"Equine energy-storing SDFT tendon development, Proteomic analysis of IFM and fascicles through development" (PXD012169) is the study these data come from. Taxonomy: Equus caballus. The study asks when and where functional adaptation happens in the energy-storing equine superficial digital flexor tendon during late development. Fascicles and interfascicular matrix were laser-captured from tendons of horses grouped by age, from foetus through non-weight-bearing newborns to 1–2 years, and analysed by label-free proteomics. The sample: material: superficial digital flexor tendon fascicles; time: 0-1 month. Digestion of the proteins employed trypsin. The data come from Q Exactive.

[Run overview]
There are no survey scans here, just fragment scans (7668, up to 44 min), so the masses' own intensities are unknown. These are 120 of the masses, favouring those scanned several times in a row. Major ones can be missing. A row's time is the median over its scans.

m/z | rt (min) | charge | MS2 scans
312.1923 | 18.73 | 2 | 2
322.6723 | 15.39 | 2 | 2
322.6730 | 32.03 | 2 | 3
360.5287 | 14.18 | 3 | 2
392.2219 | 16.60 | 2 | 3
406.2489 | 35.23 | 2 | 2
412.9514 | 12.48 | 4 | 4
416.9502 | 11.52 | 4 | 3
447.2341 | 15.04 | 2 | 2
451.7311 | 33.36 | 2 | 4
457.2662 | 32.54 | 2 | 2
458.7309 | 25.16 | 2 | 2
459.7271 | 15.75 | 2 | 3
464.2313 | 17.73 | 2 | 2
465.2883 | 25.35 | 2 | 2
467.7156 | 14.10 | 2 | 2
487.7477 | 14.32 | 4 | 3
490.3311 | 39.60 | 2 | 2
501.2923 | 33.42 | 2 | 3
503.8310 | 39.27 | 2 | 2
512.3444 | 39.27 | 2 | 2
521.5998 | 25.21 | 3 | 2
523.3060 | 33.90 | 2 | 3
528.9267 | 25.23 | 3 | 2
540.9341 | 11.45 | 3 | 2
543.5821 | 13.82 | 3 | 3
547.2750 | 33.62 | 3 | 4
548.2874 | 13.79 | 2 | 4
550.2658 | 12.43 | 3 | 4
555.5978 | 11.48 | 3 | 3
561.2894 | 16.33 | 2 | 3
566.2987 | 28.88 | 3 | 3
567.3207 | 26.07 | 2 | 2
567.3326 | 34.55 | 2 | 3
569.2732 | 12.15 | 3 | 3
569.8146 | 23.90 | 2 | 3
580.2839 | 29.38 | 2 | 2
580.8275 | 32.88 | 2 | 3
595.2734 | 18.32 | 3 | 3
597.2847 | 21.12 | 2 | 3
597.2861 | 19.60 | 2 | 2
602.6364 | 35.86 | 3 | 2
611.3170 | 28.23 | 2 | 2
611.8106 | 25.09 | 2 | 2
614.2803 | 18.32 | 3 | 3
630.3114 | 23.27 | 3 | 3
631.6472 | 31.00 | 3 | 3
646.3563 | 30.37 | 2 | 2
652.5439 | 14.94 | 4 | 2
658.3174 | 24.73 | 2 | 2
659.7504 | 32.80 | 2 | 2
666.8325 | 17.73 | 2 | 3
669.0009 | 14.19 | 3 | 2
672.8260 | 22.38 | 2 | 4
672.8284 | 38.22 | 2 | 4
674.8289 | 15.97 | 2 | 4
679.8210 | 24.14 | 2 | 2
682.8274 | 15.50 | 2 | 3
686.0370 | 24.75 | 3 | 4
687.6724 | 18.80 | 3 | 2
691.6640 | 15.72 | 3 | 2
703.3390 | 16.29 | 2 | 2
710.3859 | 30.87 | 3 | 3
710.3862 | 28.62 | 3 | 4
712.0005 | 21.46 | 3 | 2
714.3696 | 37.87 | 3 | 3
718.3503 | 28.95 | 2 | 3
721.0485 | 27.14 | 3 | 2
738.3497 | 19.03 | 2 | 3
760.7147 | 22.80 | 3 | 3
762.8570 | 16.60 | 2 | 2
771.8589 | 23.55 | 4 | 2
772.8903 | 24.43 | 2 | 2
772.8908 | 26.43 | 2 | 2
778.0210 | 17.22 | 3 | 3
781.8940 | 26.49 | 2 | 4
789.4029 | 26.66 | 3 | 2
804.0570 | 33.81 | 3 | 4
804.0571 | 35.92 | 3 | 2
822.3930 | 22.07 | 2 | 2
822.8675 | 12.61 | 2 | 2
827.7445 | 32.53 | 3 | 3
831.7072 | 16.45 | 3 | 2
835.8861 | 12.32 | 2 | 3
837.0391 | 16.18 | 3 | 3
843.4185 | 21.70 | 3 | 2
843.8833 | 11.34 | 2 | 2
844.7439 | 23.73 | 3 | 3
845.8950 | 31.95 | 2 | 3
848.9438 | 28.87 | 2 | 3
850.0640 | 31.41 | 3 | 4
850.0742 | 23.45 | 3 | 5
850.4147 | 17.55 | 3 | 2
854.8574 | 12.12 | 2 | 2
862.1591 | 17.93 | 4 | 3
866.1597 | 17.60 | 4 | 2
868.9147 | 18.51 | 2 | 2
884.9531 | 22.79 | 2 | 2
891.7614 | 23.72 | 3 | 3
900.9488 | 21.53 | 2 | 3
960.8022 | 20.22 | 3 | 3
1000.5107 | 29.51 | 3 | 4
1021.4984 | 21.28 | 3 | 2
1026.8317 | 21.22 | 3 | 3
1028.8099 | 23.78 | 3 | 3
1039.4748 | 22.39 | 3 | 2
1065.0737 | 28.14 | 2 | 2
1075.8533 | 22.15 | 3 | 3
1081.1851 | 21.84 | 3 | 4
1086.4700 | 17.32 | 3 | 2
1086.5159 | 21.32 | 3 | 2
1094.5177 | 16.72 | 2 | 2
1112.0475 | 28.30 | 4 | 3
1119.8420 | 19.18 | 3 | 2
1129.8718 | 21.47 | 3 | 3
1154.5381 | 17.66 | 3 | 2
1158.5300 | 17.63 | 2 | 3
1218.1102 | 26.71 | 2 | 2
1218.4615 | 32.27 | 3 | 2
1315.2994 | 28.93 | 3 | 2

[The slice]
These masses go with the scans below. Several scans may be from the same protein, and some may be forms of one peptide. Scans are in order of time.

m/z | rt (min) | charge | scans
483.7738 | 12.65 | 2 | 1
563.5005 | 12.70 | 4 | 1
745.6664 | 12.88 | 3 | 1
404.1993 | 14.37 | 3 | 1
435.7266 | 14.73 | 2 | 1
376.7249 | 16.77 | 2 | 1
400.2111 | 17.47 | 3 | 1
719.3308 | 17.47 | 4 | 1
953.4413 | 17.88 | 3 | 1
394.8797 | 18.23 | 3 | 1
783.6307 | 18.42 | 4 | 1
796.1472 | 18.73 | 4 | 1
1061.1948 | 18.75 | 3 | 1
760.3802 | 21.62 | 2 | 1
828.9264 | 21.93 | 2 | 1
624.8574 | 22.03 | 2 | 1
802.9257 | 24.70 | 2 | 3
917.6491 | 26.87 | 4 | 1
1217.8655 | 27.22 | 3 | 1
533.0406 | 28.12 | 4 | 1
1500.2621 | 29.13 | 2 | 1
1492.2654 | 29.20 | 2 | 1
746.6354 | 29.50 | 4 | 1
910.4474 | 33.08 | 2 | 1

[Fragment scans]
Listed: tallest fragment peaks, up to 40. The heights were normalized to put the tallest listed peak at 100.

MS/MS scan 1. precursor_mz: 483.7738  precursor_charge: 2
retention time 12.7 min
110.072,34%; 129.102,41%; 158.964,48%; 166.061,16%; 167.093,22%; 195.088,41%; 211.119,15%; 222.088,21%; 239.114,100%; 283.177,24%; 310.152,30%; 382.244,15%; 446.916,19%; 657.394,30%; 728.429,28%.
What each peak is:
  239.114 b_2
  129.102 y_1-H2O
  110.072 imm H
  657.394 y_6
  310.152 b_3
  728.429 y_7
  283.177 PGK internal
  211.119 a_2
  382.244 PGKV internal
Sequence: THAPGKVEK, moderate, 70%; else something unlisted, very weak, 30%

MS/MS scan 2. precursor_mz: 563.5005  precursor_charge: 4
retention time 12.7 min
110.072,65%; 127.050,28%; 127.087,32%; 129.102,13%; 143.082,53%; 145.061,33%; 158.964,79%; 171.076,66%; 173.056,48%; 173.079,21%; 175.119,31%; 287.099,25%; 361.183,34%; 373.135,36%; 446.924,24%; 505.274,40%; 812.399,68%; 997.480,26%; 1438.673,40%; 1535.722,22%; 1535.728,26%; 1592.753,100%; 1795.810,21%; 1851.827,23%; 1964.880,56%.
What each peak is:
  1592.753 y_15
  812.399 y_7
  171.076 P[+15.9949]G internal
  110.072 imm H
  1964.880 y_19
  143.082 P[+15.9949]G-CO internal
  173.056 b_2
  1438.673 y_13
  373.135 P[+15.9949]GSD internal
  361.183 y_3
  145.061 a_2
  175.119 y_1
  1535.728 y_14
  997.480 y_9
  287.099 b_3
  1851.827 y_18
Sequence: DGNP[+15.9949]GSDGPP[+15.9949]GRDGQP[+15.9949]GH[+15.9949]KGER, very weak, 35%; else something unlisted, moderate, 65%

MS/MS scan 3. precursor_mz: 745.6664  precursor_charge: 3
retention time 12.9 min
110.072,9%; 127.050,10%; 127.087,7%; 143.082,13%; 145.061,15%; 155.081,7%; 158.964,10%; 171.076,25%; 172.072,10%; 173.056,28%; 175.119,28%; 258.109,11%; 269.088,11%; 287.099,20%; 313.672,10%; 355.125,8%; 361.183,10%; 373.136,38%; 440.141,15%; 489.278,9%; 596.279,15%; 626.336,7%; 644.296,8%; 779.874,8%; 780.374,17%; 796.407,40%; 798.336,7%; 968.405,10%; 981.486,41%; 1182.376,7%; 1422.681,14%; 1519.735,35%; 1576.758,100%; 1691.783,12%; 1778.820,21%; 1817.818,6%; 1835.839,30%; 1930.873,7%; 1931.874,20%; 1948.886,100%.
What each peak is:
  1576.758 y_15
  1948.886 y_19
  981.486 y_9
  796.407 y_7
  373.136 P[+15.9949]GSD internal
  1519.735 y_14
  1835.839 y_18
  175.119 y_1
  173.056 b_2
  171.076 P[+15.9949]G internal
  1778.820 y_17
  287.099 b_3
  1931.874 y_19-NH3
  780.374 y_15-NH3^2+
  596.279 PP[+15.9949]GRDG internal
  145.061 a_2
  440.141 b_5-NH3
  1422.681 y_13
  143.082 P[+15.9949]G-CO internal
  1691.783 y_16
  258.109 P[+15.9949]GS internal
  269.088 b_3-H2O
  361.183 y_3
  172.072 GN internal
  313.672 y_5^2+
  110.072 imm H
  489.278 y_4
  779.874 y_15-H2O^2+
  127.087 GP-CO internal
  1930.873 y_19-H2O
  155.081 GP internal
  626.336 y_5
  1817.818 y_18-H2O
Sequence: DGNP[+15.9949]GSDGPP[+15.9949]GRDGQP[+15.9949]GHKGER, moderate, 75%; else something unlisted, very weak, 25%

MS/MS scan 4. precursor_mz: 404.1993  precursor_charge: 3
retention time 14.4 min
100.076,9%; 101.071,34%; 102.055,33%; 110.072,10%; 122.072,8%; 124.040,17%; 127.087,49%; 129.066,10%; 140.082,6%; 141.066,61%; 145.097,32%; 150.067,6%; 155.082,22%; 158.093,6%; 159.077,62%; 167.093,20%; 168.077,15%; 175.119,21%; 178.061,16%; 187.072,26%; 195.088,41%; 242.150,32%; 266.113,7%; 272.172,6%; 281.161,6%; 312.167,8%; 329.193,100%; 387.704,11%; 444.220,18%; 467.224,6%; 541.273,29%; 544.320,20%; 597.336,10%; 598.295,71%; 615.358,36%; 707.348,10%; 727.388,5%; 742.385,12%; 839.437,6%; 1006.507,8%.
What each peak is:
  329.193 y_3
  598.295 y_6
  159.077 a_2
  127.087 GP-CO internal
  101.071 imm Q
  102.055 imm E
  242.150 P[+15.9949]K internal
  541.273 y_5
  187.072 b_2
  155.082 GP internal
  175.119 y_1
  444.220 y_4
  1006.507 y_10-H2O
  312.167 y_3-NH3
  272.172 y_2
  158.093 y_1-NH3
  839.437 y_8
Sequence: GEQGP[+15.9949]KGPDGPR, weak, 55%; else something unlisted, weak, 45%

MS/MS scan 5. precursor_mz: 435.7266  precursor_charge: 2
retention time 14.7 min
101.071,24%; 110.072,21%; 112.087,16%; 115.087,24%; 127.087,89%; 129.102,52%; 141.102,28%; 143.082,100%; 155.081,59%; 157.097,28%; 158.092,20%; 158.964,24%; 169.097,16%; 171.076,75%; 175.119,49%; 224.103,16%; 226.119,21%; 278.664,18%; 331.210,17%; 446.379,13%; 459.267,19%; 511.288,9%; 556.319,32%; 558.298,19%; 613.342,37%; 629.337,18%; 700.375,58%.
What each peak is:
  143.082 a_2
  127.087 GP-CO internal
  171.076 b_2
  155.081 GP internal
  700.375 y_7
  129.102 GV-CO internal
  175.119 y_1
  613.342 y_6
  556.319 y_5
  157.097 GV internal
  101.071 imm Q
  226.119 PQ internal
  158.092 y_1-NH3
  459.267 y_4
  278.664 y_5^2+
  331.210 y_3
  112.087 imm R-NH3
Sequence: GP[+15.9949]SGPQGVR, moderate, 75%; else something unlisted, very weak, 25%

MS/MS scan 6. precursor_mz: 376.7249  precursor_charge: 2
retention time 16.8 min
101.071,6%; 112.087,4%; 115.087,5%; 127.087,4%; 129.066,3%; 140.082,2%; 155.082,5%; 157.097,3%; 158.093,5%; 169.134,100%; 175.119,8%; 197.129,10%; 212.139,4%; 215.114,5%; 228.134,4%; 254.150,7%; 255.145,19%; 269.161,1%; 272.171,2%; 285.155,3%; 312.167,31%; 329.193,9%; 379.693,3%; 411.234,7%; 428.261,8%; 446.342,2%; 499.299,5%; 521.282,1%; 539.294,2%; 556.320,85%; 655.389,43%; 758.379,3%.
What each peak is:
  169.134 a_2
  556.320 y_6
  655.389 y_7
  312.167 y_3-NH3
  255.145 y_2-NH3
  197.129 b_2
  329.193 y_3
  175.119 y_1
  428.261 y_4
  411.234 y_4-NH3
  254.150 b_3
  101.071 GA-CO internal
  499.299 y_5
  155.082 GP internal
  158.093 y_1-NH3
  228.134 VGA internal
  127.087 GP-CO internal
  112.087 imm R-NH3
  157.097 VG internal
  129.066 GA internal
  285.155 GAVG internal
  539.294 y_6-NH3
  272.171 y_2
Sequence: PVGAVGPR, very strong, 99%

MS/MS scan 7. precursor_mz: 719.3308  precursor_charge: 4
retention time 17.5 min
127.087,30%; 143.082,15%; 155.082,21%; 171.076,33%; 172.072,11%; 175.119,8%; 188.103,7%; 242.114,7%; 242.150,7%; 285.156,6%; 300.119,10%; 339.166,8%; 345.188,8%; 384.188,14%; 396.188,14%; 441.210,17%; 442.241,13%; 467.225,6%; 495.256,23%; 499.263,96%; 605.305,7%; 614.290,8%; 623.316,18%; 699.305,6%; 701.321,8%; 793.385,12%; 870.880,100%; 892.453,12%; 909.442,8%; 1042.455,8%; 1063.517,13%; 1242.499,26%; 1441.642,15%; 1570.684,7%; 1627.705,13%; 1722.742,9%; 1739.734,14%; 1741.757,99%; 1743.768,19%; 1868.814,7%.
What each peak is:
  870.880 y_18^2+
  499.263 y_5
  171.076 P[+15.9949]G internal
  127.087 a_2
  495.256 b_6
  155.082 b_2
  623.316 b_8
  441.210 P[+15.9949]GVNG internal
  143.082 P[+15.9949]G-CO internal
  1441.642 y_15
  396.188 b_5
  384.188 P[+15.9949]GVN internal
  1627.705 y_17
  1063.517 b_13
  442.241 y_4
  892.453 b_11
  793.385 b_10
  172.072 NG internal
  300.119 P[+15.9949]GE internal
  1722.742 y_18-H2O
  1042.455 y_11
  339.166 PP[+15.9949]GA internal
  614.290 y_6
  701.321 y_7
  175.119 y_1
  345.188 y_3
  242.114 P[+15.9949]GA internal
  605.305 b_8-H2O
  1868.814 y_20
  1570.684 y_16
  285.156 GAVG internal
Sequence: GPP[+15.9949]GAVGAP[+15.9949]GVNGAP[+15.9949]GEAGRDGNP[+15.9949]GSDGPP[+15.9949]GR, moderate, 70%; else something unlisted, very weak, 30%

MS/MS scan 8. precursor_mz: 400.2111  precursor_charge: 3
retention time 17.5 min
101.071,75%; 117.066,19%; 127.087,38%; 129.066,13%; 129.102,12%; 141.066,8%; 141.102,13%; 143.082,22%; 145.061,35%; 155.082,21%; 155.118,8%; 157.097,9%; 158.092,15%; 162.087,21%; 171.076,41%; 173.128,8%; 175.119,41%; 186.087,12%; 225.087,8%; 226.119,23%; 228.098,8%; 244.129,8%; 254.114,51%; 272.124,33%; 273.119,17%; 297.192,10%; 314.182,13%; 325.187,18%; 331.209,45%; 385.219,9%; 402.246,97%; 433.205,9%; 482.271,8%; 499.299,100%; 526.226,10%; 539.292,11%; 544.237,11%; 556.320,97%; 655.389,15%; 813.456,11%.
What each peak is:
  499.299 y_5
  402.246 y_4
  556.320 y_6
  101.071 imm Q
  254.114 P[+15.9949]GT-H2O internal
  331.209 y_3
  175.119 y_1
  171.076 P[+15.9949]G internal
  127.087 GP-CO internal
  145.061 b_2
  272.124 P[+15.9949]GT internal
  226.119 GPA internal
  143.082 P[+15.9949]G-CO internal
  155.082 GP internal
  117.066 a_2
  325.187 VGPA internal
  273.119 b_3
  158.092 y_1-NH3
  655.389 y_7
  314.182 y_3-NH3
  129.066 AG internal
  129.102 VG-CO internal
  186.087 GQ internal
  544.237 b_6
  539.292 y_6-NH3
  813.456 y_9
  526.226 b_6-H2O
  157.097 VG internal
  385.219 y_4-NH3
  482.271 y_5-NH3
Sequence: SGQP[+15.9949]GTVGPAGVR, strong, 90%

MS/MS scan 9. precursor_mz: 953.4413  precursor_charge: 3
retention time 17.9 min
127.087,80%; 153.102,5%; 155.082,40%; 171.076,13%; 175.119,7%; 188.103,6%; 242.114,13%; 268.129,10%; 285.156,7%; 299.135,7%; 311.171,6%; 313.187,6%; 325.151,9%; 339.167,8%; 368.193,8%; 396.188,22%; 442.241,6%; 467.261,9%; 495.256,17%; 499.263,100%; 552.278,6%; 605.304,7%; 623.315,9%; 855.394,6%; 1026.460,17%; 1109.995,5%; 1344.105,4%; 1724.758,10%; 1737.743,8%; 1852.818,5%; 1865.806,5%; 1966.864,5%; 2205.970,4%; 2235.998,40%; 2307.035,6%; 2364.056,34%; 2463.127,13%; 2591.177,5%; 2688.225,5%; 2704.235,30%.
What each peak is:
  499.263 y_5
  127.087 a_2
  2235.998 y_24
  155.082 b_2
  2364.056 y_26
  2704.235 y_30
  396.188 b_5
  495.256 b_6
  1026.460 y_11
  171.076 P[+15.9949]G internal
  242.114 P[+15.9949]GA internal
  2463.127 y_27
  1724.758 y_18
  268.129 b_3
  623.315 b_8
  325.151 b_4
  467.261 a_6
  368.193 a_5
  339.167 PP[+15.9949]GA internal
  299.135 y_6-NH3^2+
  605.304 b_8-H2O
  285.156 GAVG internal
  175.119 y_1
  442.241 y_4
  552.278 b_7
  2307.035 y_25
  855.394 y_9
  1966.864 y_21
  1109.995 y_24-NH3^2+
  2591.177 y_29
  1852.818 y_20
  1344.105 y_30-NH3^2+
Sequence: GPP[+15.9949]GAVGAP[+15.9949]GVNGAP[+15.9949]GEAGRDGNPGSDGPP[+15.9949]GR, very weak, 35%; else something unlisted, moderate, 65%

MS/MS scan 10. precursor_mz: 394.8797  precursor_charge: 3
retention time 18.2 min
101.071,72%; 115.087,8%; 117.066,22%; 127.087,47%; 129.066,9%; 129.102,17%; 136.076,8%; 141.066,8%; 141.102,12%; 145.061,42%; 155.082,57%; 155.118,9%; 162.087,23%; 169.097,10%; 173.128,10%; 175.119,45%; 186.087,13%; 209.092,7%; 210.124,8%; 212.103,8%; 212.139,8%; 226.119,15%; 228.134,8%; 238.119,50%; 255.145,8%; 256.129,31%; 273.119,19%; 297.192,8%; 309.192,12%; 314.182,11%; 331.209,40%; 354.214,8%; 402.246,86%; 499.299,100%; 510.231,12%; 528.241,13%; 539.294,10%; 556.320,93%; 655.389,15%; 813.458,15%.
Compared with scan 8, this peptide measures about 15.99 Da lighter. Recurring here: scan 8's b_3, y_1, y_3, y_4, y_5, y_6, y_7 and y_9. Moved by the same mass: scan 8's b_6 to 528.241.
What each peak is:
  499.299 y_5
  556.320 y_6
  402.246 y_4
  101.071 imm Q
  155.082 PG internal
  238.119 PGT-H2O internal
  127.087 PG-CO internal
  175.119 y_1
  145.061 b_2
  331.209 y_3
  256.129 PGT internal
  117.066 a_2
  273.119 b_3
  655.389 y_7
  813.458 y_9
  226.119 QP internal
  528.241 b_6
  186.087 GQ internal
  510.231 b_6-H2O
  141.102 PA-CO internal
  314.182 y_3-NH3
  539.294 y_6-NH3
  169.097 PA internal
  129.066 AG internal
  228.134 AGV internal
Sequence: SGQPGTVGPAGVR, very strong, 99%

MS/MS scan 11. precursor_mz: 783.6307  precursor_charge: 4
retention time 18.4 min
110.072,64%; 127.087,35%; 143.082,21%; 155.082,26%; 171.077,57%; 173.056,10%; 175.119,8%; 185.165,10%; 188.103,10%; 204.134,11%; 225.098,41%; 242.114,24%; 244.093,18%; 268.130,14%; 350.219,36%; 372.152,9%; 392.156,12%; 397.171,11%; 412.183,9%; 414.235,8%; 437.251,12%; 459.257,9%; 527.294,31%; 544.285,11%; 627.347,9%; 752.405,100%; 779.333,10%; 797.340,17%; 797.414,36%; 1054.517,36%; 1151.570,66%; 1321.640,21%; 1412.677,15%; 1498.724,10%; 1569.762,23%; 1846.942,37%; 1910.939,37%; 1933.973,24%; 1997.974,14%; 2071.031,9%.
What each peak is: none made
Sequence: unidentified

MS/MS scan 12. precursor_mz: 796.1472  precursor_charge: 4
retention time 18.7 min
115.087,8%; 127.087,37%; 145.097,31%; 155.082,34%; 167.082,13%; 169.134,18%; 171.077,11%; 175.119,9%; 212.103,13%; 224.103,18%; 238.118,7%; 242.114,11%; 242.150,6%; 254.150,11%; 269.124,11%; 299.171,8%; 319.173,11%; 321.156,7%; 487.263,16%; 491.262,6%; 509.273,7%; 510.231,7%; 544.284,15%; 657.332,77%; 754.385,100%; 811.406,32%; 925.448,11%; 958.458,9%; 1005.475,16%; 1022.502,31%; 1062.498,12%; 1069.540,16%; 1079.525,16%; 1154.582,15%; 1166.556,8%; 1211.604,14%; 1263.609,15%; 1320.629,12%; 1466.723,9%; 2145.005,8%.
What each peak is: none made
Sequence: no peptide assigned

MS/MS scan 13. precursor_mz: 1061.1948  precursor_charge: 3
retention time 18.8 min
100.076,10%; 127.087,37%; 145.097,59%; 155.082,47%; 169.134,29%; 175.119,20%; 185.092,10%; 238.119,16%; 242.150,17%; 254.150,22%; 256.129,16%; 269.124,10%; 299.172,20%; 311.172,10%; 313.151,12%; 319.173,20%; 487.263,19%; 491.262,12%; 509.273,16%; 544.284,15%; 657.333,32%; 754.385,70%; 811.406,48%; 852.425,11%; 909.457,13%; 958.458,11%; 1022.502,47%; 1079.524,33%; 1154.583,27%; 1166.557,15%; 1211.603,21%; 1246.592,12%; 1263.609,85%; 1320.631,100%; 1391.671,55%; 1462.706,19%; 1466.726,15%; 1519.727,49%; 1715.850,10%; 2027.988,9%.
What each peak is: none made
Sequence: unknown

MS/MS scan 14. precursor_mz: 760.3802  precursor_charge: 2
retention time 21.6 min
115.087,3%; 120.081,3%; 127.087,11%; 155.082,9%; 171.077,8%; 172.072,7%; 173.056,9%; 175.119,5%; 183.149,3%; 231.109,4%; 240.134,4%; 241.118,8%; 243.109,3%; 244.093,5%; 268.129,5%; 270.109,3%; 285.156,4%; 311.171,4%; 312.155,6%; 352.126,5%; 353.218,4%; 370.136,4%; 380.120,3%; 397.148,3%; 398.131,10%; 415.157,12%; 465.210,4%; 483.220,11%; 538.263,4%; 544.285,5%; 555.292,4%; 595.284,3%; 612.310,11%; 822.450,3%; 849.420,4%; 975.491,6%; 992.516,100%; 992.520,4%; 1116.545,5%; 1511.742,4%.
What each peak is:
  992.516 y_10
  415.157 b_5
  127.087 GP-CO internal
  612.310 y_6
  398.131 b_5-NH3
  173.056 b_2
  155.082 GP internal
  171.077 P[+15.9949]G internal
  172.072 NG internal
  975.491 y_10-NH3
  244.093 b_3
  268.129 P[+15.9949]GP internal
  175.119 y_1
  285.156 NGI internal
  555.292 y_5
  538.263 y_5-NH3
  243.109 GAN internal
  397.148 b_5-H2O
  595.284 y_6-NH3
  822.450 y_8
Sequence: DGANGIP[+15.9949]GPIGP[+15.9949]P[+15.9949]GPR, very weak, 35%; else DGANGIP[+15.9949]GPIGPP[+15.9949]GP[+15.9949]R, very weak, 35%; else something unlisted, very weak, 30%
These differ only in where the modification sits.

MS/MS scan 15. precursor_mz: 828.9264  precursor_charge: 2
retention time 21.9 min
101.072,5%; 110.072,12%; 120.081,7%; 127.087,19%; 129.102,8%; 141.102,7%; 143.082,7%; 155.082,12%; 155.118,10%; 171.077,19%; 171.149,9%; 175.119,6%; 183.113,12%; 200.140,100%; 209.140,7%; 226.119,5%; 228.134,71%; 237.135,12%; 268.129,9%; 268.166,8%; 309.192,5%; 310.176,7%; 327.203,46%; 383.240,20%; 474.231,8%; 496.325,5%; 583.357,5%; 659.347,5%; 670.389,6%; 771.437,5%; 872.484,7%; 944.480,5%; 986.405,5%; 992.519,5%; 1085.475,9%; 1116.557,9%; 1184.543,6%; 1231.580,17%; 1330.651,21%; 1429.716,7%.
What each peak is:
  200.140 a_2
  228.134 b_2
  327.203 b_3
  1330.651 y_12
  383.240 y_3
  1231.580 y_11
  237.135 HV internal
  110.072 imm H
  1116.557 y_10
  129.102 y_1-H2O
  310.176 b_3-NH3
  209.140 HV-CO internal
  872.484 y_8
  1429.716 y_13
  670.389 y_6
  771.437 y_7
  309.192 b_3-H2O
  496.325 y_4
  583.357 y_5
Sequence: NLVVDDETTSSLHVK, very strong, 99%

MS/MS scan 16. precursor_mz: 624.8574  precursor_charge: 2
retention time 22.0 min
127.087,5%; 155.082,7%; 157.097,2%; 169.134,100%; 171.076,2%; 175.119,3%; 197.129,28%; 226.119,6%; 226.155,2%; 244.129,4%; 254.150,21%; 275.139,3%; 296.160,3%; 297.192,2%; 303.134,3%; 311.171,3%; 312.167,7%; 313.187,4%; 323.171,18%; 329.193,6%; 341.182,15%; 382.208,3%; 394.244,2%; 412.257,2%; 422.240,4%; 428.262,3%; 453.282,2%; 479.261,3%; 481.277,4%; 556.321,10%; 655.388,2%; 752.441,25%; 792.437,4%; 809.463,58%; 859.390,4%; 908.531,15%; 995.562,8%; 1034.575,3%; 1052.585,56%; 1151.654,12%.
Against scan 6, the neutral mass is about 496.26 Da heavier. Shared peaks include scan 6's b_2, b_3, y_1, y_3, y_4, y_6 and y_7. Moved by the same mass: scan 6's y_5 to 995.562 (y_11 here).
What each peak is:
  169.134 a_2
  809.463 y_9
  1052.585 y_12
  197.129 b_2
  752.441 y_8
  254.150 b_3
  323.171 b_4-H2O
  908.531 y_10
  341.182 b_4
  1151.654 y_13
  556.321 y_6
  995.562 y_11
  155.082 GP internal
  312.167 y_3-NH3
  226.119 VGS-H2O internal
  329.193 y_3
  127.087 GP-CO internal
  313.187 a_4
  792.437 y_9-NH3
  244.129 VGS internal
  422.240 b_5-H2O
  481.277 PVGAVG internal
  175.119 y_1
  1034.575 y_12-H2O
  479.261 b_6-H2O
  311.171 GPVG internal
  428.262 y_4
  655.388 y_7
  226.155 a_3
  157.097 VG internal
Sequence: PVGSVGPVGAVGPR, very strong, 99%

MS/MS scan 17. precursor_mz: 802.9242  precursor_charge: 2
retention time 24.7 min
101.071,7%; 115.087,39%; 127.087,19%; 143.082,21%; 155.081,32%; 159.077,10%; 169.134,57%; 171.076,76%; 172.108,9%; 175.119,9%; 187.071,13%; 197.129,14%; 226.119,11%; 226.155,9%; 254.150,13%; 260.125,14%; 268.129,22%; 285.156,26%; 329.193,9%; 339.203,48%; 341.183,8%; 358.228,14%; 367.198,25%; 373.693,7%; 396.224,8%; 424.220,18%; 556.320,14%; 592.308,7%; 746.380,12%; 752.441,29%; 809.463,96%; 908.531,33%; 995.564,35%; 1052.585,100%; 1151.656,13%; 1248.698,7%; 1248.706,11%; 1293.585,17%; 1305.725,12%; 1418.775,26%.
Against scan 16, this peptide measures about 356.13 Da heavier. Shared peaks include scan 16's y_3, y_6, y_8, y_9, y_10, y_11, y_12 and y_13.
What each peak is:
  1052.585 y_12
  809.463 y_9
  171.076 P[+15.9949]G internal
  169.134 PV-CO internal
  995.564 y_11
  908.531 y_10
  155.081 GP internal
  752.441 y_8
  1418.775 y_16
  285.156 GAVG internal
  367.198 P[+15.9949]GPV internal
  268.129 P[+15.9949]GP internal
  143.082 P[+15.9949]G-CO internal
  127.087 GP-CO internal
  424.220 P[+15.9949]GPVG internal
  556.320 y_6
  197.129 PV internal
  1151.656 y_13
  254.150 GPV internal
  187.071 b_2
  1305.725 y_15
  1248.706 y_14
  159.077 a_2
  175.119 y_1
  329.193 y_3
  341.183 PVGS internal
Sequence: GEP[+15.9949]GPVGSVGPVGAVGPR, strong, 90%

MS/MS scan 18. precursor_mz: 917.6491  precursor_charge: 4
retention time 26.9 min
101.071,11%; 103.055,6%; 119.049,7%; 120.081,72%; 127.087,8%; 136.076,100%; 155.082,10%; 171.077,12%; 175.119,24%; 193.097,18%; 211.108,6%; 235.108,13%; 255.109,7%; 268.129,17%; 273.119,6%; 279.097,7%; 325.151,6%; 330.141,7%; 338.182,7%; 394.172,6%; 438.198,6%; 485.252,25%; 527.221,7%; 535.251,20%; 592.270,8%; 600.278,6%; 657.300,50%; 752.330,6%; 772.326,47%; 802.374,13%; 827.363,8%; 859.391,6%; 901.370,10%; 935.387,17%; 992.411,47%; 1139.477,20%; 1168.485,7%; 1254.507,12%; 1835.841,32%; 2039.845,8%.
What each peak is: none made
Sequence: unidentified

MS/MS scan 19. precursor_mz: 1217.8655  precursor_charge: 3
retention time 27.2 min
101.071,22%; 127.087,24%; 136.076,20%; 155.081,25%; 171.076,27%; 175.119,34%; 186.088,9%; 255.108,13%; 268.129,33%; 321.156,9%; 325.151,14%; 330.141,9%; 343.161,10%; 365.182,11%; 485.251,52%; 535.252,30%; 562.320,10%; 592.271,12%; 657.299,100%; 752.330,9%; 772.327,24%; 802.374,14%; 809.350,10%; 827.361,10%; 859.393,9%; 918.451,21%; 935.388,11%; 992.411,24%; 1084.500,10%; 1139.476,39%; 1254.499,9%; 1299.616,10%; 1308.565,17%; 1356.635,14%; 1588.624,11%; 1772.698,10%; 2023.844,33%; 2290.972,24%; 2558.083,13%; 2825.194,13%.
What each peak is: none made
Sequence: no confident match

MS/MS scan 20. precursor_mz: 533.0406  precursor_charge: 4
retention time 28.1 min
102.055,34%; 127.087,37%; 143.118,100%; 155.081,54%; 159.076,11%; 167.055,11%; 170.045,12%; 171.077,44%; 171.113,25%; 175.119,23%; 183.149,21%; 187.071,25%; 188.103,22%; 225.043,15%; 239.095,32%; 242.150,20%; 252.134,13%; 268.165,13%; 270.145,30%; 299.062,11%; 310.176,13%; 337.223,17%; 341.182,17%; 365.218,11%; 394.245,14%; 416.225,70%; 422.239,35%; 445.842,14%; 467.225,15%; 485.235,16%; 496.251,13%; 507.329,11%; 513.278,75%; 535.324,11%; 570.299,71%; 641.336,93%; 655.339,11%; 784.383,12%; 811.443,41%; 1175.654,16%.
What each peak is:
  143.118 a_2
  641.336 y_7
  513.278 y_5
  570.299 y_6
  416.225 y_4
  155.081 PG internal
  171.077 P[+15.9949]G internal
  811.443 y_9
  127.087 PG-CO internal
  422.239 b_5-H2O
  102.055 imm E
  270.145 P[+15.9949]GV internal
  171.113 b_2
  187.071 GE internal
  175.119 y_1
  242.150 GIA internal
  341.182 b_4
  1175.654 y_13
  485.235 P[+15.9949]GVAGS internal
  268.165 GPL internal
  252.134 PGP internal
  496.251 y_5-NH3
  365.218 PGPL internal
  655.339 b_8
  159.076 GE-CO internal
  535.324 PGPLGI internal
Sequence: GLP[+15.9949]GVAGSLGEPGPLGIAGPP[+15.9949]GAR, very weak, 35%; else something unlisted, moderate, 65%

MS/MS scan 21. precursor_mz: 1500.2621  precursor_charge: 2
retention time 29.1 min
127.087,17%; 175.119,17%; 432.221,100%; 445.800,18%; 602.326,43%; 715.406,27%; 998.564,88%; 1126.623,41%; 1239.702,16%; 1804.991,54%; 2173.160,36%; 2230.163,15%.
What each peak is:
  432.221 y_4
  998.564 y_10
  1804.991 y_19
  602.326 y_6
  1126.623 y_12
  2173.160 y_23
  715.406 y_7
  127.087 a_2
  175.119 y_1
  1239.702 y_13
  2230.163 y_24
Sequence: GPSGEP[+15.9949]GTAGPP[+15.9949]GTP[+15.9949]GPQGLLGAP[+15.9949]GILGLP[+15.9949]GSR, very weak, 30%; else something unlisted, moderate, 70%

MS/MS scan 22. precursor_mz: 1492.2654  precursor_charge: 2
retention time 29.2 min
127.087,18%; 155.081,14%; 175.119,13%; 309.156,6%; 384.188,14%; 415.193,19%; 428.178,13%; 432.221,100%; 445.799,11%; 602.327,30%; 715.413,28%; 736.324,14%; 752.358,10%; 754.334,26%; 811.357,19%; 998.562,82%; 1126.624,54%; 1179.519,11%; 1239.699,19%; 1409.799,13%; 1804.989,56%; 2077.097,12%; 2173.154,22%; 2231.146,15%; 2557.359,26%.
What each peak is:
  432.221 y_4
  998.562 y_10
  1804.989 y_19
  1126.624 y_12
  602.327 y_6
  715.413 y_7
  754.334 b_9
  2173.154 y_23
  415.193 y_4-NH3
  811.357 b_10
  1239.699 y_13
  127.087 a_2
  155.081 b_2
  384.188 PGTAG internal
  736.324 b_9-H2O
  175.119 y_1
  1409.799 y_15
  428.178 b_5
  1179.519 b_14
Sequence: GPSGEPGTAGPP[+15.9949]GTP[+15.9949]GPQGLLGAP[+15.9949]GILGLP[+15.9949]GSR, very weak, 35%; else something unlisted, moderate, 65%

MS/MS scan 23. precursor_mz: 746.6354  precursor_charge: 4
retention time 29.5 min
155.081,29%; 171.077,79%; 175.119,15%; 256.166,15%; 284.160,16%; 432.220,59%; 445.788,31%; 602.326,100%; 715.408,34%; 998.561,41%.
What each peak is:
  602.326 y_6
  171.077 P[+15.9949]G internal
  432.220 y_4
  998.561 y_10
  715.408 y_7
  155.081 b_2
  284.160 P[+15.9949]GI internal
  175.119 y_1
Sequence: GPSGEP[+15.9949]GTAGPP[+15.9949]GTPGPQGLLGAP[+15.9949]GILGLP[+15.9949]GSR, very weak, 10%; else GPSGEP[+15.9949]GTAGPPGTP[+15.9949]GPQGLLGAP[+15.9949]GILGLP[+15.9949]GSR, very weak, 10%; else GPSGEPGTAGPP[+15.9949]GTP[+15.9949]GPQGLLGAP[+15.9949]GILGLP[+15.9949]GSR, very weak, 10%; else something unlisted, moderate, 70%
These differ only in where the modification sits.

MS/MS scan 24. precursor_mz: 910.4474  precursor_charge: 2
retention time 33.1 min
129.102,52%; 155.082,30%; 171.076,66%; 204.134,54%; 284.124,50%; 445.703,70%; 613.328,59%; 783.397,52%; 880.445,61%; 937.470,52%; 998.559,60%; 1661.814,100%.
What each peak is:
  1661.814 y_19
  171.076 GP[+15.9949] internal
  880.445 y_10
  613.328 y_7
  204.134 y_2
  783.397 y_9
  129.102 y_1-H2O
  937.470 y_11
  284.124 GP[+15.9949]P[+15.9949] internal
  155.082 GP internal
Sequence: TGP[+15.9949]P[+15.9949]GPSGISGPP[+15.9949]GPP[+15.9949]GAAGK, very weak, 15%; else TGPP[+15.9949]GP[+15.9949]SGISGPP[+15.9949]GPP[+15.9949]GAAGK, very weak, 15%; else something unlisted, moderate, 70%
These differ only in where the modification sits.

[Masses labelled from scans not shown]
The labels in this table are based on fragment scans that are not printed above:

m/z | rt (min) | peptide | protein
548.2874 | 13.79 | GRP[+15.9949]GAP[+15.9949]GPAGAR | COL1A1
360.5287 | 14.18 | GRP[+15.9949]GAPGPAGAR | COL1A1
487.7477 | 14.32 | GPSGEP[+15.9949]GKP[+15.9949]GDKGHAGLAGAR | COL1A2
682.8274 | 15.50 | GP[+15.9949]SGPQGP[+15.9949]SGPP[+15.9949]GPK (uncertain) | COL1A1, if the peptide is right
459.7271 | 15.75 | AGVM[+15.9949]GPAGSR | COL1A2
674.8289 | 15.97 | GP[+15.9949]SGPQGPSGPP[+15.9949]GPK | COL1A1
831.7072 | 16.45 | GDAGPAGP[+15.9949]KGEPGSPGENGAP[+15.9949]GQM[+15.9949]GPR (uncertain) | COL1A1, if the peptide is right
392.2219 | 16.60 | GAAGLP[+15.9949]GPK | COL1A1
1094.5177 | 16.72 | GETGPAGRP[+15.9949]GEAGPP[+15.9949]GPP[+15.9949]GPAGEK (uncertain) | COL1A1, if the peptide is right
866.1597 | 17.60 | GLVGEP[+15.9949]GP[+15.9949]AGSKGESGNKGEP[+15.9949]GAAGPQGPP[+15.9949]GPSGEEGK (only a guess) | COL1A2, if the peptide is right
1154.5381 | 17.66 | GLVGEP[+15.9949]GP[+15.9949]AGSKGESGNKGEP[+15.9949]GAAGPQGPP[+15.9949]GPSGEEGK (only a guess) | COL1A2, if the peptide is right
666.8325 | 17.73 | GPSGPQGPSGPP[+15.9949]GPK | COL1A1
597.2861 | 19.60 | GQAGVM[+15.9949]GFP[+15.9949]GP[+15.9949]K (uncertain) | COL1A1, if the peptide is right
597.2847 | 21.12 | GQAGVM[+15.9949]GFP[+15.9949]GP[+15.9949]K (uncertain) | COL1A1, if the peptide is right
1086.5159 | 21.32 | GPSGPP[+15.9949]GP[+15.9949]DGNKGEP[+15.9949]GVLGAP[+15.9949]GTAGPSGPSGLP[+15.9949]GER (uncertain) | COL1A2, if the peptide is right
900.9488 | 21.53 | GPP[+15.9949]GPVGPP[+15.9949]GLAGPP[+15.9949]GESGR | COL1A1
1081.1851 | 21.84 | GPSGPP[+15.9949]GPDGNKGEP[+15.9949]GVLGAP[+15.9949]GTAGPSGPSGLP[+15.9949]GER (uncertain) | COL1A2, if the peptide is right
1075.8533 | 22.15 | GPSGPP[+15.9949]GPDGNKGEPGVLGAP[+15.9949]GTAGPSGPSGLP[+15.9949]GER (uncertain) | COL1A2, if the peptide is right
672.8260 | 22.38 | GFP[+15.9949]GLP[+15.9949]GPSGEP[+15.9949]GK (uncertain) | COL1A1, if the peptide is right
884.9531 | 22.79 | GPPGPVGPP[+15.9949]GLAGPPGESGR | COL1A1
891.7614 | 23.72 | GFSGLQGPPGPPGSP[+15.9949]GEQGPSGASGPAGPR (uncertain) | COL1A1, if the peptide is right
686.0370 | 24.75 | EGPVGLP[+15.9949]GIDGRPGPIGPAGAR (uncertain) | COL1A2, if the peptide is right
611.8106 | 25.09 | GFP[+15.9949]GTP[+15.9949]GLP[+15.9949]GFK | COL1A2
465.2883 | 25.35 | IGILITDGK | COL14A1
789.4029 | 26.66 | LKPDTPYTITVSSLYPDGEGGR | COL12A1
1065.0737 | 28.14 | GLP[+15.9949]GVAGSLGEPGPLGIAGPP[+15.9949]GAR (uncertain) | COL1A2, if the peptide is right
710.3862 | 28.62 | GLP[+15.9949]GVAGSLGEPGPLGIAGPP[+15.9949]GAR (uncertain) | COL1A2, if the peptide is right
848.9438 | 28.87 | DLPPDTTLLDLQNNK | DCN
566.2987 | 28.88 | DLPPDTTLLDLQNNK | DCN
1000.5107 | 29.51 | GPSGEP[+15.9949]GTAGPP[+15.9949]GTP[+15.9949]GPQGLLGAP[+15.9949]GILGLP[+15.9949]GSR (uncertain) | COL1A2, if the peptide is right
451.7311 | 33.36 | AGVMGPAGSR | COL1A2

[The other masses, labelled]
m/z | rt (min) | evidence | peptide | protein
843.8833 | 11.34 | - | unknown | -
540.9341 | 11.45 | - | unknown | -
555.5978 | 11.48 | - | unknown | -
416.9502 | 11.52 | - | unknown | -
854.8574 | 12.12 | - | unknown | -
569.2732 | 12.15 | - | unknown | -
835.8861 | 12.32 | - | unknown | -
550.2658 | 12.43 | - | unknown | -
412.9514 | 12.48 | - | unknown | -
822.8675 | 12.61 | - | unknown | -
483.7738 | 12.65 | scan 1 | THAPGKVEK (uncertain) | COL14A1, if the peptide is right
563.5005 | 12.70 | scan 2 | DGNP[+15.9949]GSDGPP[+15.9949]GRDGQP[+15.9949]GH[+15.9949]KGER (only a guess) | COL1A2, if the peptide is right
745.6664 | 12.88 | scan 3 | DGNP[+15.9949]GSDGPP[+15.9949]GRDGQP[+15.9949]GHKGER (uncertain) | COL1A2, if the peptide is right
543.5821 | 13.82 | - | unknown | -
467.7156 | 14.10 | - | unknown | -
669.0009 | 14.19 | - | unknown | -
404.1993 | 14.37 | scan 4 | GEQGP[+15.9949]KGPDGPR (uncertain) | COL14A1, if the peptide is right
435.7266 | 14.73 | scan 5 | GP[+15.9949]SGPQGVR (uncertain) | COL1A2, if the peptide is right
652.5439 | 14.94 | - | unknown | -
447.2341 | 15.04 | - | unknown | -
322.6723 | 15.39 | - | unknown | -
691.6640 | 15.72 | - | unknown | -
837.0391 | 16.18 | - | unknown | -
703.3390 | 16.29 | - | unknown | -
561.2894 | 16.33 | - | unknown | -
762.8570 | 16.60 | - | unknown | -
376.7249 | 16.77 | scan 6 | PVGAVGPR | COL1A2
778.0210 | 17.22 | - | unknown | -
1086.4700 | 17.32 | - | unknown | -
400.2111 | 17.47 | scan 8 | SGQP[+15.9949]GTVGPAGVR | COL1A2
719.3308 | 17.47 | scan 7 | GPP[+15.9949]GAVGAP[+15.9949]GVNGAP[+15.9949]GEAGRDGNP[+15.9949]GSDGPP[+15.9949]GR (uncertain) | COL1A2, if the peptide is right
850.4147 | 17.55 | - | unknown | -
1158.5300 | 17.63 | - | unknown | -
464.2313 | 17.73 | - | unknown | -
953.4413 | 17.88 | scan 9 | GPP[+15.9949]GAVGAP[+15.9949]GVNGAP[+15.9949]GEAGRDGNPGSDGPP[+15.9949]GR (only a guess) | COL1A2, if the peptide is right
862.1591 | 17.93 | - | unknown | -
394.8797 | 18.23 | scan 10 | SGQPGTVGPAGVR | COL1A2
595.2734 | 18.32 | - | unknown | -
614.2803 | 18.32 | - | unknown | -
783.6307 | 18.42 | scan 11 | unknown | -
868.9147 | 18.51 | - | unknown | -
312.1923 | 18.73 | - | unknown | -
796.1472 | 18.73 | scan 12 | unknown | -
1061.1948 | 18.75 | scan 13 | unknown | -
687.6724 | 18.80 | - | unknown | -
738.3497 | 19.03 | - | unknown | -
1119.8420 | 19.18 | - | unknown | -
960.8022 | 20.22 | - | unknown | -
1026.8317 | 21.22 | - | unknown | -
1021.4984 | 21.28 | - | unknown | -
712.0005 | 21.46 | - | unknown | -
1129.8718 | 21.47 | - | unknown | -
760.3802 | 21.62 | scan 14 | DGANGIP[+15.9949]GPIGP[+15.9949]P[+15.9949]GPR (only a guess) | COL2A1, if the peptide is right
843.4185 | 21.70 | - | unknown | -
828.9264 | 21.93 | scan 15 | NLVVDDETTSSLHVK | COL14A1
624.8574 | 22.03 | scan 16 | PVGSVGPVGAVGPR | COL1A2
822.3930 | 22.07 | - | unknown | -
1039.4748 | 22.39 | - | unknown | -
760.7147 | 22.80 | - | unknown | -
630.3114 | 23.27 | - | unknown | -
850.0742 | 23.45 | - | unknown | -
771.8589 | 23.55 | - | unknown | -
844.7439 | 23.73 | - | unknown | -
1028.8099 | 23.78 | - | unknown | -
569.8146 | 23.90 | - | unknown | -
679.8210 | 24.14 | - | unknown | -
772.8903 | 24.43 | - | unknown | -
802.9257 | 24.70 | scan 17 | GEP[+15.9949]GPVGSVGPVGAVGPR | COL1A2
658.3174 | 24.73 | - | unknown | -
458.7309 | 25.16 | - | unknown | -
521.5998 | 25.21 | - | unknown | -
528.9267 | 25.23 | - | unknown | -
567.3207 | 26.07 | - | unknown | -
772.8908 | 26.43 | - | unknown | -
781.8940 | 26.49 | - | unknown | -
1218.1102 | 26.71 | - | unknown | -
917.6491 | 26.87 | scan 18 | unknown | -
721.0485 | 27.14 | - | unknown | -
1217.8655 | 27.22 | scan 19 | unknown | -
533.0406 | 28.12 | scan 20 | GLP[+15.9949]GVAGSLGEPGPLGIAGPP[+15.9949]GAR (only a guess) | COL1A2, if the peptide is right
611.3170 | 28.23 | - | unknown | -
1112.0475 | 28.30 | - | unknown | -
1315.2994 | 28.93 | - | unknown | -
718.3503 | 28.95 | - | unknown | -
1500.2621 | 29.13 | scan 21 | GPSGEP[+15.9949]GTAGPP[+15.9949]GTP[+15.9949]GPQGLLGAP[+15.9949]GILGLP[+15.9949]GSR (only a guess) | COL1A2, if the peptide is right
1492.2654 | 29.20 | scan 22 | GPSGEPGTAGPP[+15.9949]GTP[+15.9949]GPQGLLGAP[+15.9949]GILGLP[+15.9949]GSR (only a guess) | COL1A2, if the peptide is right
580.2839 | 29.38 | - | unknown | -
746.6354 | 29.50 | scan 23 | GPSGEP[+15.9949]GTAGPP[+15.9949]GTPGPQGLLGAP[+15.9949]GILGLP[+15.9949]GSR (only a guess) | COL1A2, if the peptide is right
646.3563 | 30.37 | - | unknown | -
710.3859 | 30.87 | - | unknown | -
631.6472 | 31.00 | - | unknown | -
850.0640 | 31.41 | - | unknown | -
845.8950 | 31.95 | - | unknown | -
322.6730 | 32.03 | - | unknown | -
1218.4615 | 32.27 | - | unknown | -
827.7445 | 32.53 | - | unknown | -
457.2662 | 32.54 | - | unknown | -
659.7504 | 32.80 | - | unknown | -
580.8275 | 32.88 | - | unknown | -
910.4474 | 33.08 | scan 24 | TGP[+15.9949]P[+15.9949]GPSGISGPP[+15.9949]GPP[+15.9949]GAAGK (only a guess) | COL1A2, if the peptide is right
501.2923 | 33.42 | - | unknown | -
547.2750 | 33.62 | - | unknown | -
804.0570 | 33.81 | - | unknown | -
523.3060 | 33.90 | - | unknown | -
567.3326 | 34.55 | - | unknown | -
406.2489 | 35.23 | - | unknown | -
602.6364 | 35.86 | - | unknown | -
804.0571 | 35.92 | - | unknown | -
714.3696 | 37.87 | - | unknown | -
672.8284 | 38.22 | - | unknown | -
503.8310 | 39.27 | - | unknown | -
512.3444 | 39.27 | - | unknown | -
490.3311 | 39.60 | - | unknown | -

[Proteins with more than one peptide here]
- Scans 6, 8, 10, 16 and 17: 4 peptides of Collagen type I alpha 2 chain (COL1A2, F6RTI8). These scans cover residues 977-994 and 1066-1078 of its 1364 residues. Scans 2, 3, 5, 7, 9, 20, 21, 22, 23 and 24 may belong here too.